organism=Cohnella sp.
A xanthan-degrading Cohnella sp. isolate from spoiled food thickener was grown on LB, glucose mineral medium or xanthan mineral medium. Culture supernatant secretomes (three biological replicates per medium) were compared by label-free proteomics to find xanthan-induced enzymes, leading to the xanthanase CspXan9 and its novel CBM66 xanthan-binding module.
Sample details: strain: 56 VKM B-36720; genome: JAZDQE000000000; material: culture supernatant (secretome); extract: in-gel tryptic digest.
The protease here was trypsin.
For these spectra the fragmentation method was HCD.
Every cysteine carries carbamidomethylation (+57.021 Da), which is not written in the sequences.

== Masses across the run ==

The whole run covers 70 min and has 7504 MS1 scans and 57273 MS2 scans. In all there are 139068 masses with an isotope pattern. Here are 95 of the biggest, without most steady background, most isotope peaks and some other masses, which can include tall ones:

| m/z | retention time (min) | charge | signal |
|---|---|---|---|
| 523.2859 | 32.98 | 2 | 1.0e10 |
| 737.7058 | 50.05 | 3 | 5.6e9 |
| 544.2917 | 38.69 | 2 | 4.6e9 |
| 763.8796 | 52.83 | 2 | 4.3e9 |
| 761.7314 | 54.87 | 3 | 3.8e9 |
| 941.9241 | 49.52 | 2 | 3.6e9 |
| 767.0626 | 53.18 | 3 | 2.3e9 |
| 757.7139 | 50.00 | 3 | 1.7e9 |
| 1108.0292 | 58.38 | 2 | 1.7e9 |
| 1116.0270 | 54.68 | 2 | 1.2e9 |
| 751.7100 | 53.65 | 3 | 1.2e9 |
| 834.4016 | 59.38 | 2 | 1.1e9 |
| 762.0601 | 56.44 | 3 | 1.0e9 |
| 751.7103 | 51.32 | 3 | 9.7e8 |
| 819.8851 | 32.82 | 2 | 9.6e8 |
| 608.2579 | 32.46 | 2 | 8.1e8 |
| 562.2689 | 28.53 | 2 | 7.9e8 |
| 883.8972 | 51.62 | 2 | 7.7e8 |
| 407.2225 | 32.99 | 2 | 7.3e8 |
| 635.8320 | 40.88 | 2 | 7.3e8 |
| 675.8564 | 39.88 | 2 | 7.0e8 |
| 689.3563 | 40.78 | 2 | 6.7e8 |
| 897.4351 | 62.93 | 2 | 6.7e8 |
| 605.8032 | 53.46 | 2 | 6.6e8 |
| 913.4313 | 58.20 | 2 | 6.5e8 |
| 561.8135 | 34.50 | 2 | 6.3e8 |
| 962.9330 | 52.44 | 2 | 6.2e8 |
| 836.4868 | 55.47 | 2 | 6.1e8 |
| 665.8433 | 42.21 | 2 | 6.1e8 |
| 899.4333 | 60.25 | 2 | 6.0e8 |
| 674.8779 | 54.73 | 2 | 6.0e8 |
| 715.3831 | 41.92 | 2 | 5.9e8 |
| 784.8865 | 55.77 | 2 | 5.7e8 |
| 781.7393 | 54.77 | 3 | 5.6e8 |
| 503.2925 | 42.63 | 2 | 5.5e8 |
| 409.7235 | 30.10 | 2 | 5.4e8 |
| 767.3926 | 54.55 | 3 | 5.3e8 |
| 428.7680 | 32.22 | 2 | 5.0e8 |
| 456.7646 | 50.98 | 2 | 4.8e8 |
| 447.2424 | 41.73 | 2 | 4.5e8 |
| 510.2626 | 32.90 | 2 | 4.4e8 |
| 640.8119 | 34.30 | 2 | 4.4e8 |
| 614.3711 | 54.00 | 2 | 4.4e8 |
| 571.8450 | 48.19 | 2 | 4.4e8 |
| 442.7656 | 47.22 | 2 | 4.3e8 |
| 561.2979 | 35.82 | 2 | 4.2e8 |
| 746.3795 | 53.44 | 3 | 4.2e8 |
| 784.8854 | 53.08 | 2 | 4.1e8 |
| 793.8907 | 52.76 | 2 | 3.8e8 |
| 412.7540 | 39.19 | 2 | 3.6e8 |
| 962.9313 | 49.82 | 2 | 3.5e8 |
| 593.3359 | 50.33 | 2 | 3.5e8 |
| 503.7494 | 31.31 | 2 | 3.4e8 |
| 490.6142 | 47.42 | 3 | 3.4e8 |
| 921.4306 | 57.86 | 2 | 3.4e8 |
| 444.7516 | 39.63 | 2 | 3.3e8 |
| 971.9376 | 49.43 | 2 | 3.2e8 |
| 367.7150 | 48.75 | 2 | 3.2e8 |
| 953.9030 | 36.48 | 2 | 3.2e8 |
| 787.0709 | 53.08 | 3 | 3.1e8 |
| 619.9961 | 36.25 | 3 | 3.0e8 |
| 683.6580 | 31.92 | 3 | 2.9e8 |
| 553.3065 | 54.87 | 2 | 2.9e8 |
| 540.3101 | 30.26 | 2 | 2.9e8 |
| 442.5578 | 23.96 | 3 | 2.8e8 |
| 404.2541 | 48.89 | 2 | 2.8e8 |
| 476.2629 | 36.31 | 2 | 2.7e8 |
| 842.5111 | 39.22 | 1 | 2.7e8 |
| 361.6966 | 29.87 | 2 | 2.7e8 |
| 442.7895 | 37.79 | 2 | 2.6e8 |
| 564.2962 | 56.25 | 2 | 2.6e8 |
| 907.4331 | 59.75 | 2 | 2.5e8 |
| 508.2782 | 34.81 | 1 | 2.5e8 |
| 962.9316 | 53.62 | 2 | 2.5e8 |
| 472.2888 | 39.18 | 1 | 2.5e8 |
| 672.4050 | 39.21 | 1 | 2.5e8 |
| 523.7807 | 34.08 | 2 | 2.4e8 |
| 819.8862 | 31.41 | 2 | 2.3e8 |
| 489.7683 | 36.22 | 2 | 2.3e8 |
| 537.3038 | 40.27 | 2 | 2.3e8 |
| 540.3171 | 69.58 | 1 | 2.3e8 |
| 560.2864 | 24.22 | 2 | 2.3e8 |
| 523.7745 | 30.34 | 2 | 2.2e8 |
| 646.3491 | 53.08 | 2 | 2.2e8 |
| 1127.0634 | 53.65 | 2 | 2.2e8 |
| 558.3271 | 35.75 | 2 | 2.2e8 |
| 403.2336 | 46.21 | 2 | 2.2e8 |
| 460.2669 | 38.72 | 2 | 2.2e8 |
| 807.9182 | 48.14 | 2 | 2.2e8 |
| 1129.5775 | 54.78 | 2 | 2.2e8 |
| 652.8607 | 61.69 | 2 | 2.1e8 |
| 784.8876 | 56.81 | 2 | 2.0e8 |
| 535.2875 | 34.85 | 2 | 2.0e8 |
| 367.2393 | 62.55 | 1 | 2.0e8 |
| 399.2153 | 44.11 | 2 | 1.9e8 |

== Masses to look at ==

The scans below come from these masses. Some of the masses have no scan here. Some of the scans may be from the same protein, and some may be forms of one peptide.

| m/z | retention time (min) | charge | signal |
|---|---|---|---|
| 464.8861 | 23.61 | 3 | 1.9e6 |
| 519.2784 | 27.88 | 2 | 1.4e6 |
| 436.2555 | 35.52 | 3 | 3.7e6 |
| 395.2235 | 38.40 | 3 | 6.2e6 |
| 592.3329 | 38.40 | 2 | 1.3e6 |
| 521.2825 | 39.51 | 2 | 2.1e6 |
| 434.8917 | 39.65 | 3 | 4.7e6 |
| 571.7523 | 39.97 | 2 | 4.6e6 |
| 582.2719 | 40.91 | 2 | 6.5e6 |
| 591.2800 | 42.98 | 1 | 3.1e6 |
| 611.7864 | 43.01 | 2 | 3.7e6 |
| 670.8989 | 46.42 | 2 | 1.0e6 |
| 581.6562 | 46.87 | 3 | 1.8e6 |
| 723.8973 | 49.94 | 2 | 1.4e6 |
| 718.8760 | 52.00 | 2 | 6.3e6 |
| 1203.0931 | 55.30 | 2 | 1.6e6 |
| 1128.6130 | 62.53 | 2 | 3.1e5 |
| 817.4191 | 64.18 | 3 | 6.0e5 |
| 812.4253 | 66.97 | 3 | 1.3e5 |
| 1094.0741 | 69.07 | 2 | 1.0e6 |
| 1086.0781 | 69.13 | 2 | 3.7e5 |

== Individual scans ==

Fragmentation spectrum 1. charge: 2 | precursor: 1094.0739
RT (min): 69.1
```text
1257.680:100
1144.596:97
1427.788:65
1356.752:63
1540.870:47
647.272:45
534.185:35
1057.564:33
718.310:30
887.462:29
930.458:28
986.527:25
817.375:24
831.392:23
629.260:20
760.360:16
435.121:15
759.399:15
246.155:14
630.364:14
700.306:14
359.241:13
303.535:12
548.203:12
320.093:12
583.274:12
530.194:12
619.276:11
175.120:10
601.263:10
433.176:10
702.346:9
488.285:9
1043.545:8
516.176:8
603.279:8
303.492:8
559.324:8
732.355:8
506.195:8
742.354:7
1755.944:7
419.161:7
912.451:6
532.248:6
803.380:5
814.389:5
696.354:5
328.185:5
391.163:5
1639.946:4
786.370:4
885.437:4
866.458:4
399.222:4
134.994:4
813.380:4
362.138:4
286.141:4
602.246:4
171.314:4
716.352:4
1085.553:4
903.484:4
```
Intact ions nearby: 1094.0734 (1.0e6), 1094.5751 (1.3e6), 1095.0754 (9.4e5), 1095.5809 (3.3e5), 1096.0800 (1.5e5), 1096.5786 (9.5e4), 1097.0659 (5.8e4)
Peak labels: 1257.680 y12; 1144.596 y11; 1427.788 y14; 1356.752 y13; 1540.870 y15; 647.272 b6; 1057.564 y10; 887.462 y8; 930.458 b9; 986.527 y9; 831.392 b8; 629.260 b6-H2O; 760.360 b7; 435.121 internal-DGM(+15.99)D; 759.399 y7; 246.155 y2; 630.364 y6; 359.241 y3; 548.203 b5; 320.093 internal-DGM(+15.99); 583.274 b6-CH4SO; 530.194 b5-H2O; 619.276 a6; 175.120 y1; 433.176 b4; 488.285 y4; 1043.545 b10; 559.324 y5; 742.354 b7-H2O; 419.161 internal-GM(+15.99)DV; 912.451 b9-H2O; 696.354 b7-CH4SO; 328.185 internal-DVL; 1639.946 y16; 866.458 b9-CH4SO; 399.222 internal-DVLA; 813.380 b8-H2O; 362.138 internal-M(+15.99)DV; 286.141 b3; 1085.553 p-NH3 2+
Putative peptide: IDGM(+15.99)DVLAVISAVQEAAEIAR (confidence 99%)

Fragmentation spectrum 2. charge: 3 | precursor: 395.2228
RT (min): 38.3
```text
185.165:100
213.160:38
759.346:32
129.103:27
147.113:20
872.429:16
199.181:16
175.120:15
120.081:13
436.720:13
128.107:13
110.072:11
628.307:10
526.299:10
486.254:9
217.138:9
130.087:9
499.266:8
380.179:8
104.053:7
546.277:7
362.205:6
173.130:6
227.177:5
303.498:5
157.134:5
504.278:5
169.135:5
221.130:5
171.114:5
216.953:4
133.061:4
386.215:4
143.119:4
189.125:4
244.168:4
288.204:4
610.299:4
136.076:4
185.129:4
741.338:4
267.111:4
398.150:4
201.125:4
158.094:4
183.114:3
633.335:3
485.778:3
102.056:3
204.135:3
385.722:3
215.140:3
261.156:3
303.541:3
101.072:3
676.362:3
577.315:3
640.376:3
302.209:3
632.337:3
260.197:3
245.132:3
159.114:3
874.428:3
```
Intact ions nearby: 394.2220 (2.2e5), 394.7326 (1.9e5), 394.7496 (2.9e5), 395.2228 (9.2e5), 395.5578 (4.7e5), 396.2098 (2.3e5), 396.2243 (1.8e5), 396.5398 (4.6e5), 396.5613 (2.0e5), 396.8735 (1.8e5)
Peak labels: 185.165 a2; 213.160 b2; 759.346 y6; 129.103 y1-H2O; 147.113 y1; 872.429 y7; 436.720 y7 2+; 110.072 imm. H; 486.254 y8 2+; 130.087 y1-NH3; 380.179 y6 2+; 104.053 imm. M; 741.338 y6-H2O; 261.156 y2
Putative peptide: IVVIM(+15.99)DHVNK (confidence 75%) / IVVIMDH(+15.99)VNK (confidence 25%)
The doubt is over which residue is modified.

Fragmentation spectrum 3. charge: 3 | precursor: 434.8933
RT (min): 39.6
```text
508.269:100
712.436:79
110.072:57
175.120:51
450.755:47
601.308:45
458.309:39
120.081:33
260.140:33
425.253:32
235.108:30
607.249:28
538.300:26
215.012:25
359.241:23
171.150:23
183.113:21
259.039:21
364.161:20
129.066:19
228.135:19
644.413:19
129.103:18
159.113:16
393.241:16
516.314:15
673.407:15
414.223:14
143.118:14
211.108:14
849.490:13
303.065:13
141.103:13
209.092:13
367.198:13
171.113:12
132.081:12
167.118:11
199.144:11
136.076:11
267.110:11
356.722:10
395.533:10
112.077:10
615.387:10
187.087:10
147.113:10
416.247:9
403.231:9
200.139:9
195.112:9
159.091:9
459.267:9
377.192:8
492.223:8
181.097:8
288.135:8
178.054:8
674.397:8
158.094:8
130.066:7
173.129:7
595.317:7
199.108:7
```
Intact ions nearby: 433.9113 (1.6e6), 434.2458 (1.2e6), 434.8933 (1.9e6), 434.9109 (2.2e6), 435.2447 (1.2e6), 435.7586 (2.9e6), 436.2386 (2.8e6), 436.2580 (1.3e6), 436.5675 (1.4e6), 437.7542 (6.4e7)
Peak labels: 508.269 y9 2+; 175.120 y1; 450.755 y8 2+; 601.308 y10 2+; 260.140 a2; 364.161 b6-H2O 2+; 393.241 y7 2+; 159.091 imm. W; 459.267 y4; 288.135 b2; 158.094 y1-NH3
Putative peptide: TWDDRAVNLGR (confidence 99%)
Likely co-fragmented peptide: INPEHPVLIDR (3+, m/z 434.91): 228.135 b2; 403.231 y3; 516.314 y4; 615.387 y5; 712.436 y6; 849.490 y7

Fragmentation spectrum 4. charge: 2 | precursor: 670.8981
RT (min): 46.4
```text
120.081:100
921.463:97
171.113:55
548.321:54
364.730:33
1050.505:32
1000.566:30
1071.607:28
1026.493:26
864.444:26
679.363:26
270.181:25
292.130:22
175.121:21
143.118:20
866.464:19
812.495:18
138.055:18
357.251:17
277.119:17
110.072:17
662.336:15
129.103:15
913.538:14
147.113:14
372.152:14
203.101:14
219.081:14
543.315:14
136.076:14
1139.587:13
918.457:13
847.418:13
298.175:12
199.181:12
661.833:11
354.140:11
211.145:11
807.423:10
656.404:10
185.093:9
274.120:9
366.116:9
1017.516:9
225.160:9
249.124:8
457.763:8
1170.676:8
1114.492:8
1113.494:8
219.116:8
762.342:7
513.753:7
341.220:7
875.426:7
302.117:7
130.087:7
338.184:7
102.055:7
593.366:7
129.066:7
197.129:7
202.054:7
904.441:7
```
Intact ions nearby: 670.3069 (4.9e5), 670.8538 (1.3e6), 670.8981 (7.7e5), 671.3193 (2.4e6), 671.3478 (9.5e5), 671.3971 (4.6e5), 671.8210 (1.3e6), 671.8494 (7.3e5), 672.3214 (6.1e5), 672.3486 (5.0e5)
Peak labels: 171.113 b2; 1000.566 y10; 1071.607 y11; 270.181 b3; 143.118 a2; 812.495 y8; 357.251 y3; 129.103 y1-H2O; 913.538 y9; 147.113 y1; 543.315 y5; 656.404 y6; 1170.676 y12; 341.220 b4; 130.087 y1-NH3; 102.055 imm. E
Putative peptide: VAVASTGVIGEPLK (confidence 99%)

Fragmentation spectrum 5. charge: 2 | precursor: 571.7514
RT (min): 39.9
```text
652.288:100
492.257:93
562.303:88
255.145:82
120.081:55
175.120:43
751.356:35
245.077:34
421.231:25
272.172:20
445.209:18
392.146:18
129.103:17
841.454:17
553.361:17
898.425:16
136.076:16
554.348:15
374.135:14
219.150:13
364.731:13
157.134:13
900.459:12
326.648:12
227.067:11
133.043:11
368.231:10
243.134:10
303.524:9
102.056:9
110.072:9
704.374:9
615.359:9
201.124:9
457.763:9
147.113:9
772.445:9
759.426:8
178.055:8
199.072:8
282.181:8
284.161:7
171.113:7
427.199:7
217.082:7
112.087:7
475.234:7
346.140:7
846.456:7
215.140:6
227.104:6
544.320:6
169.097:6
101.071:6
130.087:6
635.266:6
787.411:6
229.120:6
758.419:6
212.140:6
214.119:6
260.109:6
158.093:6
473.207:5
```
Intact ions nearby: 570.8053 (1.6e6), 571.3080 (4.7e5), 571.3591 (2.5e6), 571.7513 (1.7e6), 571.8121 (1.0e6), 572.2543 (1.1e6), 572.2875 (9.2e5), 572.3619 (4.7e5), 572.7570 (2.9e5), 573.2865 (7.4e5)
Peak labels: 652.288 y5; 492.257 y4; 120.081 imm. F; 175.120 y1; 751.356 y6; 245.077 b2; 392.146 b3; 898.425 y7; 136.076 imm. Y; 374.135 b3-H2O; 326.648 y5 2+; 227.067 b2-H2O; 133.043 imm. C(cam); 102.056 a1; 217.082 a2; 112.087 imm. R-NH3; 475.234 y4-NH3; 635.266 y5-NH3; 260.109 internal-VC; 158.093 y1-NH3; 473.207 b4-H2O
Putative peptide: EDFVCPGYR (confidence 99%)

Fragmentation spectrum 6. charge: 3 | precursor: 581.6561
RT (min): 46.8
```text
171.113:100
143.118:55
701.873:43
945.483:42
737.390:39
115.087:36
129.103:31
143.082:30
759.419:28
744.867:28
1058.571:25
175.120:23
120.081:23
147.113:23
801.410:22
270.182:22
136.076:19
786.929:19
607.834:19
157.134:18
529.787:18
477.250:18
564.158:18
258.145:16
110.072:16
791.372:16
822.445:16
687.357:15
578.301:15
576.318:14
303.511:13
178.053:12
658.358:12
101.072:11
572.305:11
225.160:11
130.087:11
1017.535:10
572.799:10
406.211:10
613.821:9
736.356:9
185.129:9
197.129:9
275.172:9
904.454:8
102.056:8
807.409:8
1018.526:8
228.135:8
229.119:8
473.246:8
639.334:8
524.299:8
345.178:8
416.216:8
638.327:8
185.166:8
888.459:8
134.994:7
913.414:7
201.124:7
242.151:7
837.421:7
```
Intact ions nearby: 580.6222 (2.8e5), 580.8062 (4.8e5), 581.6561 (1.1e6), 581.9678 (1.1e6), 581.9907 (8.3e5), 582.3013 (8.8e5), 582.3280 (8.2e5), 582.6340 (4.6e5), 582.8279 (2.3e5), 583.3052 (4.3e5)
Compared with scan 4, this peptide measures about 402.16 Da heavier. The peaks in common include scan 4's b2 and b3. Moved by the same mass: scan 4's y3 to 759.419 (y6 here), y5 to 945.483 (y8 here), y6 to 1058.571 (y9 here).
Peak labels: 171.113 b2; 143.118 a2; 701.873 y13 2+; 945.483 y8; 737.390 y14 2+; 759.419 y6; 1058.571 y9; 175.120 y1; 270.182 b3; 786.929 y15 2+; 607.834 y11 2+; 529.787 y9 2+; 258.145 internal-VAS; 822.445 y16 2+; 658.358 y12 2+; 102.056 imm. E; 473.246 y8 2+; 345.178 internal-STGV; 888.459 y7; 242.151 internal-AVA
Putative peptide: VAVASTGVIGEPLKMDR (confidence 99%)

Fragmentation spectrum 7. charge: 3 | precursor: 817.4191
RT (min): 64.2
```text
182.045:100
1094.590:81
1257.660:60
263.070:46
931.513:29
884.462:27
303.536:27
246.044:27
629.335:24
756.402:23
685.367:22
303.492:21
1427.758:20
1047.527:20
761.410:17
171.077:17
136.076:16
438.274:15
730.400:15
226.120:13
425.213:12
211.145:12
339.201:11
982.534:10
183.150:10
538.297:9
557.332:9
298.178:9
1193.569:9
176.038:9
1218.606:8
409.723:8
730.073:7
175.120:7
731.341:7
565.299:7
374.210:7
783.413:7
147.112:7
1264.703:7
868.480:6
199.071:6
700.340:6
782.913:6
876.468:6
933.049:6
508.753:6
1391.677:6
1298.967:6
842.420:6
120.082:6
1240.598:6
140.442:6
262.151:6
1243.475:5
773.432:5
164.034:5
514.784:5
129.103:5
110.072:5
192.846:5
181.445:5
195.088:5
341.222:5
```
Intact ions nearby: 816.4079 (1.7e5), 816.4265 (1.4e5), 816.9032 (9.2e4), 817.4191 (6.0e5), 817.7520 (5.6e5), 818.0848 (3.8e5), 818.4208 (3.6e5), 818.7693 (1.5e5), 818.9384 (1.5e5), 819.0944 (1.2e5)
Peak labels: 1094.590 y18 2+; 1257.660 y10; 263.070 b2; 884.462 y7; 629.335 y10 2+; 756.402 y6; 685.367 y5; 1427.758 y12; 1047.527 y8; 761.410 internal-PQLVWH; 136.076 imm. Y; 438.274 internal-PQLV; 226.120 internal-PQ; 425.213 y3; 211.145 internal-LP; 339.201 internal-PQL; 183.150 internal-LP-CO; 538.297 y4; 1193.569 b10; 175.120 y1; 374.210 internal-PLY; 783.413 y13 2+ 13C; 199.071 b2-CH4SO; 700.340 b6; 782.913 y13 2+; 120.082 imm. F; 262.151 y2; 110.072 imm. H; 195.088 internal-HG
Putative peptide: DM(+15.99)PQLVWHGLPLYQAFLYSR (confidence 99%)

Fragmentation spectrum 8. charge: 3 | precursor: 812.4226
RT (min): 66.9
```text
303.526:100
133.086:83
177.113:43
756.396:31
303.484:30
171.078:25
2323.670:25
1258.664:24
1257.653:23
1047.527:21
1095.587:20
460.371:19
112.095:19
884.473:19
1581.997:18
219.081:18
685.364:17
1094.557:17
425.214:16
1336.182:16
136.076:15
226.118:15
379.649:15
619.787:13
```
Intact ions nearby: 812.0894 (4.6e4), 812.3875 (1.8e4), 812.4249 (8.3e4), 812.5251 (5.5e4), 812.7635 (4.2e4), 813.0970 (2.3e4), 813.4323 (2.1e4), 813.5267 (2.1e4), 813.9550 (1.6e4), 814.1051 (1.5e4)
Peak labels: 756.396 y6; 1258.664 y10 13C; 1257.653 y10; 1047.527 y8; 884.473 y7; 219.081 a2; 685.364 y5; 425.214 y3; 136.076 imm. Y
Putative peptide: DMPQLVWHGLPLYQAFLYSR selected as M+1 (confidence 90%)

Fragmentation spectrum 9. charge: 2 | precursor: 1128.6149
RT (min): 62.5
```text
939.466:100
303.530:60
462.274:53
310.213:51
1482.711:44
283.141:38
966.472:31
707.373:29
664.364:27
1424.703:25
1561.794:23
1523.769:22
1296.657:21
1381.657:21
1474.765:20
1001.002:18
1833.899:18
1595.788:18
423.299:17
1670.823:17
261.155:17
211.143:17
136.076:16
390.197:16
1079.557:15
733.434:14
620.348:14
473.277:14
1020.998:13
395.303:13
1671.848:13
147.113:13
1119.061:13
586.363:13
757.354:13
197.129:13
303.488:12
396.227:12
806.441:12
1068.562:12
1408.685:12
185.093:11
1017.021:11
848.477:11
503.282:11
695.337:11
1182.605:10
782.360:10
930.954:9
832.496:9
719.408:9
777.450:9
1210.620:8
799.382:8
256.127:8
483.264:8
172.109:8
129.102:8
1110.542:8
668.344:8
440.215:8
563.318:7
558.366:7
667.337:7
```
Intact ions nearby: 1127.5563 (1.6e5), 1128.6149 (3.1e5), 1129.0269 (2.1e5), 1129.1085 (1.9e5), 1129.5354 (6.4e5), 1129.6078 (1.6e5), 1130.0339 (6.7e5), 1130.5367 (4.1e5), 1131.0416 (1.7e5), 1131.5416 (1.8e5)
Peak labels: 462.274 y4; 310.213 b3; 664.364 y6; 1424.703 y13; 1523.769 y14; 1296.657 y12; 1833.899 y16; 423.299 b4; 1670.823 y15; 211.143 b2; 136.076 imm. Y; 733.434 b6; 473.277 internal-PVIY; 395.303 a4; 147.113 y1; 586.363 b5; 1068.562 y10; 848.477 y8; 1182.605 y11; 832.496 b7; 719.408 internal-PVIYFV; 777.450 y7; 129.102 y1-H2O; 563.318 y5; 558.366 a5
Putative peptide: LPVIYFVQNNGYAITTPFAK (confidence 99%)

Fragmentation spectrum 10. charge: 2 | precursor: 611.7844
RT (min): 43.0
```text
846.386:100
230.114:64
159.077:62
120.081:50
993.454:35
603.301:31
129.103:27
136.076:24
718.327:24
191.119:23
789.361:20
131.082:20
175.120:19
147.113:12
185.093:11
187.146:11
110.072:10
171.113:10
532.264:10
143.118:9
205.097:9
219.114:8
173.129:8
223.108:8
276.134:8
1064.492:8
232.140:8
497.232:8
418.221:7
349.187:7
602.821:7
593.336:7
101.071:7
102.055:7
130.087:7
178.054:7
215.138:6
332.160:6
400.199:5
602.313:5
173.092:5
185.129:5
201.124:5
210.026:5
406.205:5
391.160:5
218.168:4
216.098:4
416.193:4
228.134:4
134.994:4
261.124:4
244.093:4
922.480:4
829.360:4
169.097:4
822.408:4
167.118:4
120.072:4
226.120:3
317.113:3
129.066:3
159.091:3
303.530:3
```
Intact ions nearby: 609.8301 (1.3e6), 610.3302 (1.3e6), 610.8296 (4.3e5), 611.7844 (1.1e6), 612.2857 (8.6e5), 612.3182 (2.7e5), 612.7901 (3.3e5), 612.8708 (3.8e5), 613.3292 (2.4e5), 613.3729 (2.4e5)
Peak labels: 846.386 y8; 230.114 b3; 159.077 b2; 120.081 imm. F; 993.454 y9; 603.301 y5; 718.327 y6; 191.119 internal-AF-CO; 789.361 y7; 131.082 a2; 175.120 y1; 532.264 y4; 205.097 internal-FG; 219.114 internal-AF; 276.134 internal-AFG; 1064.492 y10; 232.140 y2; 497.232 y9 2+; 418.221 y3; 101.071 internal-GA-CO; 391.160 internal-FGAD; 416.193 b5-H2O; 244.093 internal-GAD; 829.360 y8-NH3; 129.066 internal-GA; 159.091 imm. W
Putative peptide: SAAFGADANWGR (confidence 99%)

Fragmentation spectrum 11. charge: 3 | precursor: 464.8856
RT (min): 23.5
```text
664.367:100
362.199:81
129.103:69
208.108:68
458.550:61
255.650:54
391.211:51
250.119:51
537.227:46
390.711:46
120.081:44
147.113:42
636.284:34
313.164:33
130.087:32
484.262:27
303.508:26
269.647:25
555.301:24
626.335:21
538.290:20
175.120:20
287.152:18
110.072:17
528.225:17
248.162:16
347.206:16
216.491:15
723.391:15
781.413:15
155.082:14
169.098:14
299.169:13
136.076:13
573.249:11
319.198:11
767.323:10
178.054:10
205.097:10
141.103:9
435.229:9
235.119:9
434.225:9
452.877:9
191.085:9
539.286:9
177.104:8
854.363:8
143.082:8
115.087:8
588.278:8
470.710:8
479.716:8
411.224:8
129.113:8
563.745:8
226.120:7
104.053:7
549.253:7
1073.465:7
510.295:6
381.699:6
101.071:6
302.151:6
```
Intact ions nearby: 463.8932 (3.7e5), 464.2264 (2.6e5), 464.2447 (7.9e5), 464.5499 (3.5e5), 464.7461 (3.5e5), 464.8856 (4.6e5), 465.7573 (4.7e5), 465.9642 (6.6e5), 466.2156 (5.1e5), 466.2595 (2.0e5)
Peak labels: 129.103 y1-H2O; 458.550 p-H2O 3+; 537.227 b9 2+; 120.081 imm. F; 147.113 y1; 636.284 y6; 313.164 b5 2+; 130.087 y1-NH3; 269.647 b4 2+; 538.290 b4; 287.152 b2-NH3; 110.072 imm. H; 528.225 b9-H2O 2+; 248.162 y2; 319.198 y3; 767.323 y7; 434.225 y4; 854.363 y8; 470.710 b8-H2O 2+; 479.716 b8 2+; 129.113 imm. R; 563.745 b10-H2O 2+; 104.053 imm. M; 549.253 y5; 510.295 a4
Putative peptide: FRPHSMSDDATK selected as M+1 (confidence 99%)

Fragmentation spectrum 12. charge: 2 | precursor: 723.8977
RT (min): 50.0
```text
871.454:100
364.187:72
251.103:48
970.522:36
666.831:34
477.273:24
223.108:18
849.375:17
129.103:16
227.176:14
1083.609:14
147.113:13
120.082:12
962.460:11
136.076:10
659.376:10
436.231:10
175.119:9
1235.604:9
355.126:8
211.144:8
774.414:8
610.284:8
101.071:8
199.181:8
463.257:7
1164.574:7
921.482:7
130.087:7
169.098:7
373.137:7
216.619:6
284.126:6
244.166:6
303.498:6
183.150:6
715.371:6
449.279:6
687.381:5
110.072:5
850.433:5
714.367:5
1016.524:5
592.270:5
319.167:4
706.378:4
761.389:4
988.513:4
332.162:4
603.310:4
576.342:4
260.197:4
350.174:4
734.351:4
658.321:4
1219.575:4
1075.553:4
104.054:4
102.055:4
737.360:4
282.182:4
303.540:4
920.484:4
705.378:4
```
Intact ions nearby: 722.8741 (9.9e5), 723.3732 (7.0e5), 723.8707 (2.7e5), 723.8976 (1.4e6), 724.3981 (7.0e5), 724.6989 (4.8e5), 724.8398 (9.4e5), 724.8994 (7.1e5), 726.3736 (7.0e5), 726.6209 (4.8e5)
Peak labels: 871.454 y9; 364.187 b3; 251.103 b2; 970.522 y10; 477.273 b4; 223.108 a2; 129.103 y1-H2O; 227.176 internal-LI; 1083.609 y11; 147.113 y1; 136.076 imm. Y; 659.376 y7; 436.231 y9 2+; 199.181 internal-LI-CO; 130.087 y1-NH3; 244.166 y2; 449.279 a4; 576.342 b5
Putative peptide: SYLIVPDGGVTTPK (confidence 99%)

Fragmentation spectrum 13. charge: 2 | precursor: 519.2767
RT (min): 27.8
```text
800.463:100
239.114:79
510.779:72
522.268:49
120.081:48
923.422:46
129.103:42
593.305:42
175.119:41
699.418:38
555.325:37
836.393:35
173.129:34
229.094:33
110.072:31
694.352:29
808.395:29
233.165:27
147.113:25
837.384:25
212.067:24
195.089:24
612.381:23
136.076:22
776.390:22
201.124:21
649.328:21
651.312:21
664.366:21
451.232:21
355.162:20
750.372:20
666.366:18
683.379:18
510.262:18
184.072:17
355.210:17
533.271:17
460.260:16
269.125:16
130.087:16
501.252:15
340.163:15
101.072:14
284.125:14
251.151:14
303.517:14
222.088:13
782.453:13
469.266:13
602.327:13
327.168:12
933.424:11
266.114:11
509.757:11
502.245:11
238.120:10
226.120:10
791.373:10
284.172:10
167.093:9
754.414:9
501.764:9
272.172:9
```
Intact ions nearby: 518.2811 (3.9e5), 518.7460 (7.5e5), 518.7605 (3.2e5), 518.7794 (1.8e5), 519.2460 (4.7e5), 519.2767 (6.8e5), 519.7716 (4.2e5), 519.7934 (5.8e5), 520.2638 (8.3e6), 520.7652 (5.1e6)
Peak labels: 129.103 y1-H2O; 555.325 y5; 110.072 imm. H; 147.113 y1; 355.162 b4; 666.366 y6-NH3; 683.379 y6; 355.210 y3; 130.087 y1-NH3; 101.072 imm. Q; 284.125 b3; 327.168 a4; 266.114 b3-H2O; 284.172 y2; 754.414 y7
Putative peptide: (-17.03)-QTAAQSIAHK (confidence 99%)

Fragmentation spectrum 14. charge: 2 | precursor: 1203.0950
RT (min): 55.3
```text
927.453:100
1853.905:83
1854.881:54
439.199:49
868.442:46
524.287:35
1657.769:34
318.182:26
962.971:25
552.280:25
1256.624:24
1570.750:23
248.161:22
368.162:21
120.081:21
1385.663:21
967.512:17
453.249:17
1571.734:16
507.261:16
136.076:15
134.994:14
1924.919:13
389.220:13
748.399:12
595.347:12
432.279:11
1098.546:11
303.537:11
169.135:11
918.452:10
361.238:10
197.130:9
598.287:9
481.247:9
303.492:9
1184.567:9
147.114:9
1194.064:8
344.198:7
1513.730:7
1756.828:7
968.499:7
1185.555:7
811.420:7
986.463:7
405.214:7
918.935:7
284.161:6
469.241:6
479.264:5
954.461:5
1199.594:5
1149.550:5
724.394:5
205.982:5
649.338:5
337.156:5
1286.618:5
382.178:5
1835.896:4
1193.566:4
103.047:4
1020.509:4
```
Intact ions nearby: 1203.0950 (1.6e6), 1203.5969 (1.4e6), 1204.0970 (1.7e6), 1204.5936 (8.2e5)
Peak labels: 927.453 y18 2+; 1853.905 y18; 439.199 internal-GFYA; 868.442 y8; 524.287 a5; 1657.769 y16; 318.182 b3; 962.971 y19 2+; 552.280 b5; 1256.624 y12; 1570.750 y15; 248.161 y2; 368.162 internal-GFY; 120.081 imm. F; 1385.663 y13; 967.512 y9; 453.249 a4; 136.076 imm. Y; 1924.919 y19; 748.399 b7; 595.347 y5; 432.279 y4; 1098.546 y10; 169.135 internal-PV-CO; 918.452 y18-H2O 2+; 361.238 y3; 197.130 internal-PV; 598.287 internal-PVSGQE; 481.247 b4; 147.114 y1; 1194.064 p-H2O 2+; 1513.730 y14; 1756.828 y17; 811.420 y7; 918.935 y18-NH3 2+; 284.161 internal-PVS; 469.241 internal-PVSGQ; 954.461 y19-NH3 2+; 1199.594 y11; 1149.550 b11; 724.394 y6; 649.338 b6; 382.178 internal-FYA; 1835.896 y18-H2O; 1020.509 b10
Putative peptide: LGFYAPVSGQEGTMVGSEYALTK (confidence 99%)

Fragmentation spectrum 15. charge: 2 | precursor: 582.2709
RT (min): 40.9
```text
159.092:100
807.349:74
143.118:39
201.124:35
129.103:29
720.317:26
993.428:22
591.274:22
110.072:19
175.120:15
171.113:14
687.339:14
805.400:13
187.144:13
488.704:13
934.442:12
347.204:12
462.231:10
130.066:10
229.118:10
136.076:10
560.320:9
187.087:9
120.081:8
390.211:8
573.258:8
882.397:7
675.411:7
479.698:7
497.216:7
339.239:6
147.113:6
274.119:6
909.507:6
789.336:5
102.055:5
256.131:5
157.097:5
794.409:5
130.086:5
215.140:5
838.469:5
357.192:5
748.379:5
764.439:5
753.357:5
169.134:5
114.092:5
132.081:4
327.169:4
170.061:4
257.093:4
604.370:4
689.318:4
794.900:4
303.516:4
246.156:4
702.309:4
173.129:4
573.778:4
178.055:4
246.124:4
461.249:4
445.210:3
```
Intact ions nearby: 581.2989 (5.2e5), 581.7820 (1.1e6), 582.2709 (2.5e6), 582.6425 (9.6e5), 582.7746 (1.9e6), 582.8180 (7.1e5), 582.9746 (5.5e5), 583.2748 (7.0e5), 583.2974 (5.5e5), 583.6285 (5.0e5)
Peak labels: 159.092 imm. W; 807.349 y7; 143.118 a2; 720.317 y6; 993.428 y8; 591.274 y5; 175.120 y1; 171.113 b2; 488.704 y8-NH3 2+; 347.204 y3; 462.231 y4; 497.216 y8 2+; 274.119 internal-WS; 789.336 y7-H2O; 102.055 imm. E; 357.192 b3; 246.156 y2; 702.309 b6; 246.124 internal-WS-CO
Putative peptide: GLWSEEDTAR (confidence 99%)

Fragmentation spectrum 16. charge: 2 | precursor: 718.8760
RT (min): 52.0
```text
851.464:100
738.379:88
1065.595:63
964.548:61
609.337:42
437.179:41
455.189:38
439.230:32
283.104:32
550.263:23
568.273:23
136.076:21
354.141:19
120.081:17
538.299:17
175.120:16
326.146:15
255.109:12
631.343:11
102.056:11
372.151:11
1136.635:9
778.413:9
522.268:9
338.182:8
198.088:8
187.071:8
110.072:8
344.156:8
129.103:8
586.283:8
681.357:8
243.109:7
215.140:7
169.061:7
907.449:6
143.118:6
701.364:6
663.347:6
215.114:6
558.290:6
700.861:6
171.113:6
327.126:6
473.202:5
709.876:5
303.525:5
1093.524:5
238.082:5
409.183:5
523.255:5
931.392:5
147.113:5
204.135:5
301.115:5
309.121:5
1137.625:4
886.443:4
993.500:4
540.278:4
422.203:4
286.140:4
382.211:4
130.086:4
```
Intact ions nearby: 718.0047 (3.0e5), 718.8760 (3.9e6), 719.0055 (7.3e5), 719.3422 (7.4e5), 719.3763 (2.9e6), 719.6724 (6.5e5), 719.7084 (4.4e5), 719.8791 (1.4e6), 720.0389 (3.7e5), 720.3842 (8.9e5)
Peak labels: 851.464 y7; 738.379 y6; 1065.595 y9; 964.548 y8; 609.337 y5; 455.189 b6-H2O; 439.230 y3; 283.104 b4-H2O; 568.273 b7-H2O; 136.076 imm. Y; 354.141 b5-H2O; 538.299 y4; 175.120 y1; 102.056 a1; 372.151 b5; 1136.635 y10; 338.182 y2; 187.071 b2; 344.156 a5; 586.283 b7; 681.357 b8-H2O; 243.109 internal-GGGA; 215.140 internal-TL; 169.061 b2-H2O; 143.118 internal-AV-CO; 558.290 a7; 171.113 internal-AV; 473.202 b6; 301.115 b4; 422.203 y3-NH3
Putative peptide: EGGGATLIEAVTYR (confidence 99%)

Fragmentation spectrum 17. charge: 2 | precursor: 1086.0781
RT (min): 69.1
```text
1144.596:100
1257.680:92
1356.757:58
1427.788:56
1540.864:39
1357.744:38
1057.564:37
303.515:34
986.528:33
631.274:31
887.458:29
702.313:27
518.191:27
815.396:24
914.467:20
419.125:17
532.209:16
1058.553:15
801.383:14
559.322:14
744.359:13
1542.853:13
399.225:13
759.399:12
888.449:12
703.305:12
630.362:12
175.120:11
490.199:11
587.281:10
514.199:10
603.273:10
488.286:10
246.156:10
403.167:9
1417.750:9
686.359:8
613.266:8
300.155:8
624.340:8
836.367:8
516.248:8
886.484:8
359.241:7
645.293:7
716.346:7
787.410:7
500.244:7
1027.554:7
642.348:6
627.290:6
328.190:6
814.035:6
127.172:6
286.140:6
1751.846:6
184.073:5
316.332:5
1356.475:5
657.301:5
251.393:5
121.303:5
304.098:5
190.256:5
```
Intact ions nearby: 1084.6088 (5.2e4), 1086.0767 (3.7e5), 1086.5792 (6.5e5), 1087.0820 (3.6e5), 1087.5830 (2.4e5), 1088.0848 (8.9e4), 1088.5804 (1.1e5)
Relative to scan 1, the neutral mass is about 15.99 Da lighter. Recurring here: scan 1's y8, y9, y10, y11, y12, y13, y14 and y15. Moved by the same mass: scan 1's b5 to 532.209, b6 to 631.274, b7 to 744.359, b8 to 815.396, b9 to 914.467.
Peak labels: 1144.596 y11; 1257.680 y12; 1356.757 y13; 1427.788 y14; 1540.864 y15; 1057.564 y10; 986.528 y9; 631.274 b6; 887.458 y8; 815.396 b8; 914.467 b9; 419.125 internal-DGMD; 532.209 b5; 559.322 y5; 744.359 b7; 399.225 internal-DVLA; 759.399 y7; 630.362 y6; 175.120 y1; 514.199 b5-H2O; 488.286 y4; 246.156 y2; 403.167 internal-GMDV; 613.266 b6-H2O; 359.241 y3; 1027.554 b10; 286.140 b3; 304.098 internal-DGM
Putative peptide: IDGMDVLAVISAVQEAAEIAR (confidence 99%)

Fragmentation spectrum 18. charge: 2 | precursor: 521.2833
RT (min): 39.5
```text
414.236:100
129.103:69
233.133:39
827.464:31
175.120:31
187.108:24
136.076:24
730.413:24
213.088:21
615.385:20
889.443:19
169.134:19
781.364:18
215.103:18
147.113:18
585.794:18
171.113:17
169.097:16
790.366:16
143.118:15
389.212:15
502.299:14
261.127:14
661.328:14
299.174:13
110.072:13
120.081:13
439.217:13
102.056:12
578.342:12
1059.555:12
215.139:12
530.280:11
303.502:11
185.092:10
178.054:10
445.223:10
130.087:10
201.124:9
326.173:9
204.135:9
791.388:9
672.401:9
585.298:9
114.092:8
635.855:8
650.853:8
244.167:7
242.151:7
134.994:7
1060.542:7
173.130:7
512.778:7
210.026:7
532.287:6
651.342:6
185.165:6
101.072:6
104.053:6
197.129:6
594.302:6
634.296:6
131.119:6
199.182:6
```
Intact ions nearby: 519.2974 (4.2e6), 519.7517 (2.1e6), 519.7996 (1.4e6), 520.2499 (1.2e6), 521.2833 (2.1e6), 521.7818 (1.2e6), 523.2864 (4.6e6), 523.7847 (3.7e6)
Peak labels: 414.236 y8 2+; 129.103 y1-H2O; 827.464 y8; 187.108 a2; 730.413 y7; 615.385 y6; 215.103 b2; 147.113 y1; 389.212 y4; 502.299 y5; 299.174 internal-INA; 130.087 y1-NH3; 326.173 internal-PDL; 204.135 y2
Putative peptide: VDPDLINAGK (confidence 99%)

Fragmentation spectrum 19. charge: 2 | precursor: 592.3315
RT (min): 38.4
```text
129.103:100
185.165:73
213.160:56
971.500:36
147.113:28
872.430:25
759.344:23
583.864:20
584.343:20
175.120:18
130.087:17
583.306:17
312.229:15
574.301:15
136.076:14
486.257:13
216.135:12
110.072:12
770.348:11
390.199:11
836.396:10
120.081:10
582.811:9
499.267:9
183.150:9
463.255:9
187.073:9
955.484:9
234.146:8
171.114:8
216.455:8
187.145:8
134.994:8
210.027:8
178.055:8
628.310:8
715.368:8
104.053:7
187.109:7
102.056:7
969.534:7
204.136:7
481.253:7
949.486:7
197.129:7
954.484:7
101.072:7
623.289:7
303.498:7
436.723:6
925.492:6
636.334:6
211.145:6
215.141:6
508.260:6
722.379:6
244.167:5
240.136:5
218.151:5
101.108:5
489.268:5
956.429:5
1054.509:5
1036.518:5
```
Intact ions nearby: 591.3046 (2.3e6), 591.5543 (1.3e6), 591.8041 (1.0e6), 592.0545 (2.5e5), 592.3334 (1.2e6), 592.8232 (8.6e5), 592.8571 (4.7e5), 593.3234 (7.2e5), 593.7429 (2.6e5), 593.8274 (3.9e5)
Peak labels: 129.103 y1-H2O; 185.165 a2; 213.160 b2; 971.500 y8; 147.113 y1; 872.430 y7; 759.344 y6; 130.087 y1-NH3; 312.229 b3; 486.257 y8 2+; 110.072 imm. H; 104.053 imm. M; 436.723 y7 2+; 101.108 imm. K
Putative peptide: IVVIM(+15.99)DHVNK (confidence 90%)

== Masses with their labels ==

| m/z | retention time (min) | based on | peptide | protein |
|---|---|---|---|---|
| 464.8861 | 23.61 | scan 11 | FRPHSMSDDATK selected as M+1 | pdhA |
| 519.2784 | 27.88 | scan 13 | (-17.03)-QTAAQSIAHK | pdhA |
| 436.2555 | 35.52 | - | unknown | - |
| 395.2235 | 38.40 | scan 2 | IVVIM(+15.99)DHVNK (site uncertain) | Probable succinyl-CoA:3-ketoacid coenzyme A transferase subunit B (A0A3D9ITX4) |
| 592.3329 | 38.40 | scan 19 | IVVIM(+15.99)DHVNK | Probable succinyl-CoA:3-ketoacid coenzyme A transferase subunit B (A0A3D9ITX4) |
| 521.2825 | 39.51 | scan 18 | VDPDLINAGK | Probable succinyl-CoA:3-ketoacid coenzyme A transferase subunit B (A0A3D9ITX4) |
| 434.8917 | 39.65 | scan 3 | TWDDRAVNLGR | pdhA |
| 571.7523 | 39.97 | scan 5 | EDFVCPGYR | a variant or close relative of pdhA |
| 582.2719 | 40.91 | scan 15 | GLWSEEDTAR | pdhA |
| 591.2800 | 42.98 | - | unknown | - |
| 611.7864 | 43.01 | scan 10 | SAAFGADANWGR | argJ |
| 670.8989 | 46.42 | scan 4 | VAVASTGVIGEPLK | argJ |
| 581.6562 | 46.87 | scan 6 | VAVASTGVIGEPLKMDR | argJ |
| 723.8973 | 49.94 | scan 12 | SYLIVPDGGVTTPK | argJ |
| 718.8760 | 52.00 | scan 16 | EGGGATLIEAVTYR | pdhA |
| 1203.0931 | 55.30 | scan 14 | LGFYAPVSGQEGTMVGSEYALTK | pdhA |
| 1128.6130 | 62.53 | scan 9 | LPVIYFVQNNGYAITTPFAK | pdhA |
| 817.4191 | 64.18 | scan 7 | DM(+15.99)PQLVWHGLPLYQAFLYSR | pdhA |
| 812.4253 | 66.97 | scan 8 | DMPQLVWHGLPLYQAFLYSR selected as M+1 | pdhA |
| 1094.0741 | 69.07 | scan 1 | IDGM(+15.99)DVLAVISAVQEAAEIAR | pdhA |
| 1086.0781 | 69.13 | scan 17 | IDGMDVLAVISAVQEAAEIAR | pdhA |

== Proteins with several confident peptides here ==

- Scans 1, 3, 5, 7, 8, 9, 11, 13, 14, 15, 16 and 17: 10 peptides of Pyruvate dehydrogenase E1 component subunit alpha (pdhA, A0ABT6TG12, Cohnella hashimotonis) or of its close relatives.
- Scans 2, 18 and 19: 2 peptides of Probable succinyl-CoA:3-ketoacid coenzyme A transferase subunit B (DFP98_122119, A0A3D9ITX4, Cohnella phaseoli). These scans cover residues 64-73 and 141-150 of its 220 residues.
- Scans 4, 6, 10 and 12: 4 peptides of Arginine biosynthesis bifunctional protein ArgJ (argJ, A0ABT6TVY2, Cohnella hashimotonis). These scans cover residues 4-17, 114-130 and 315-326 of its 408 residues.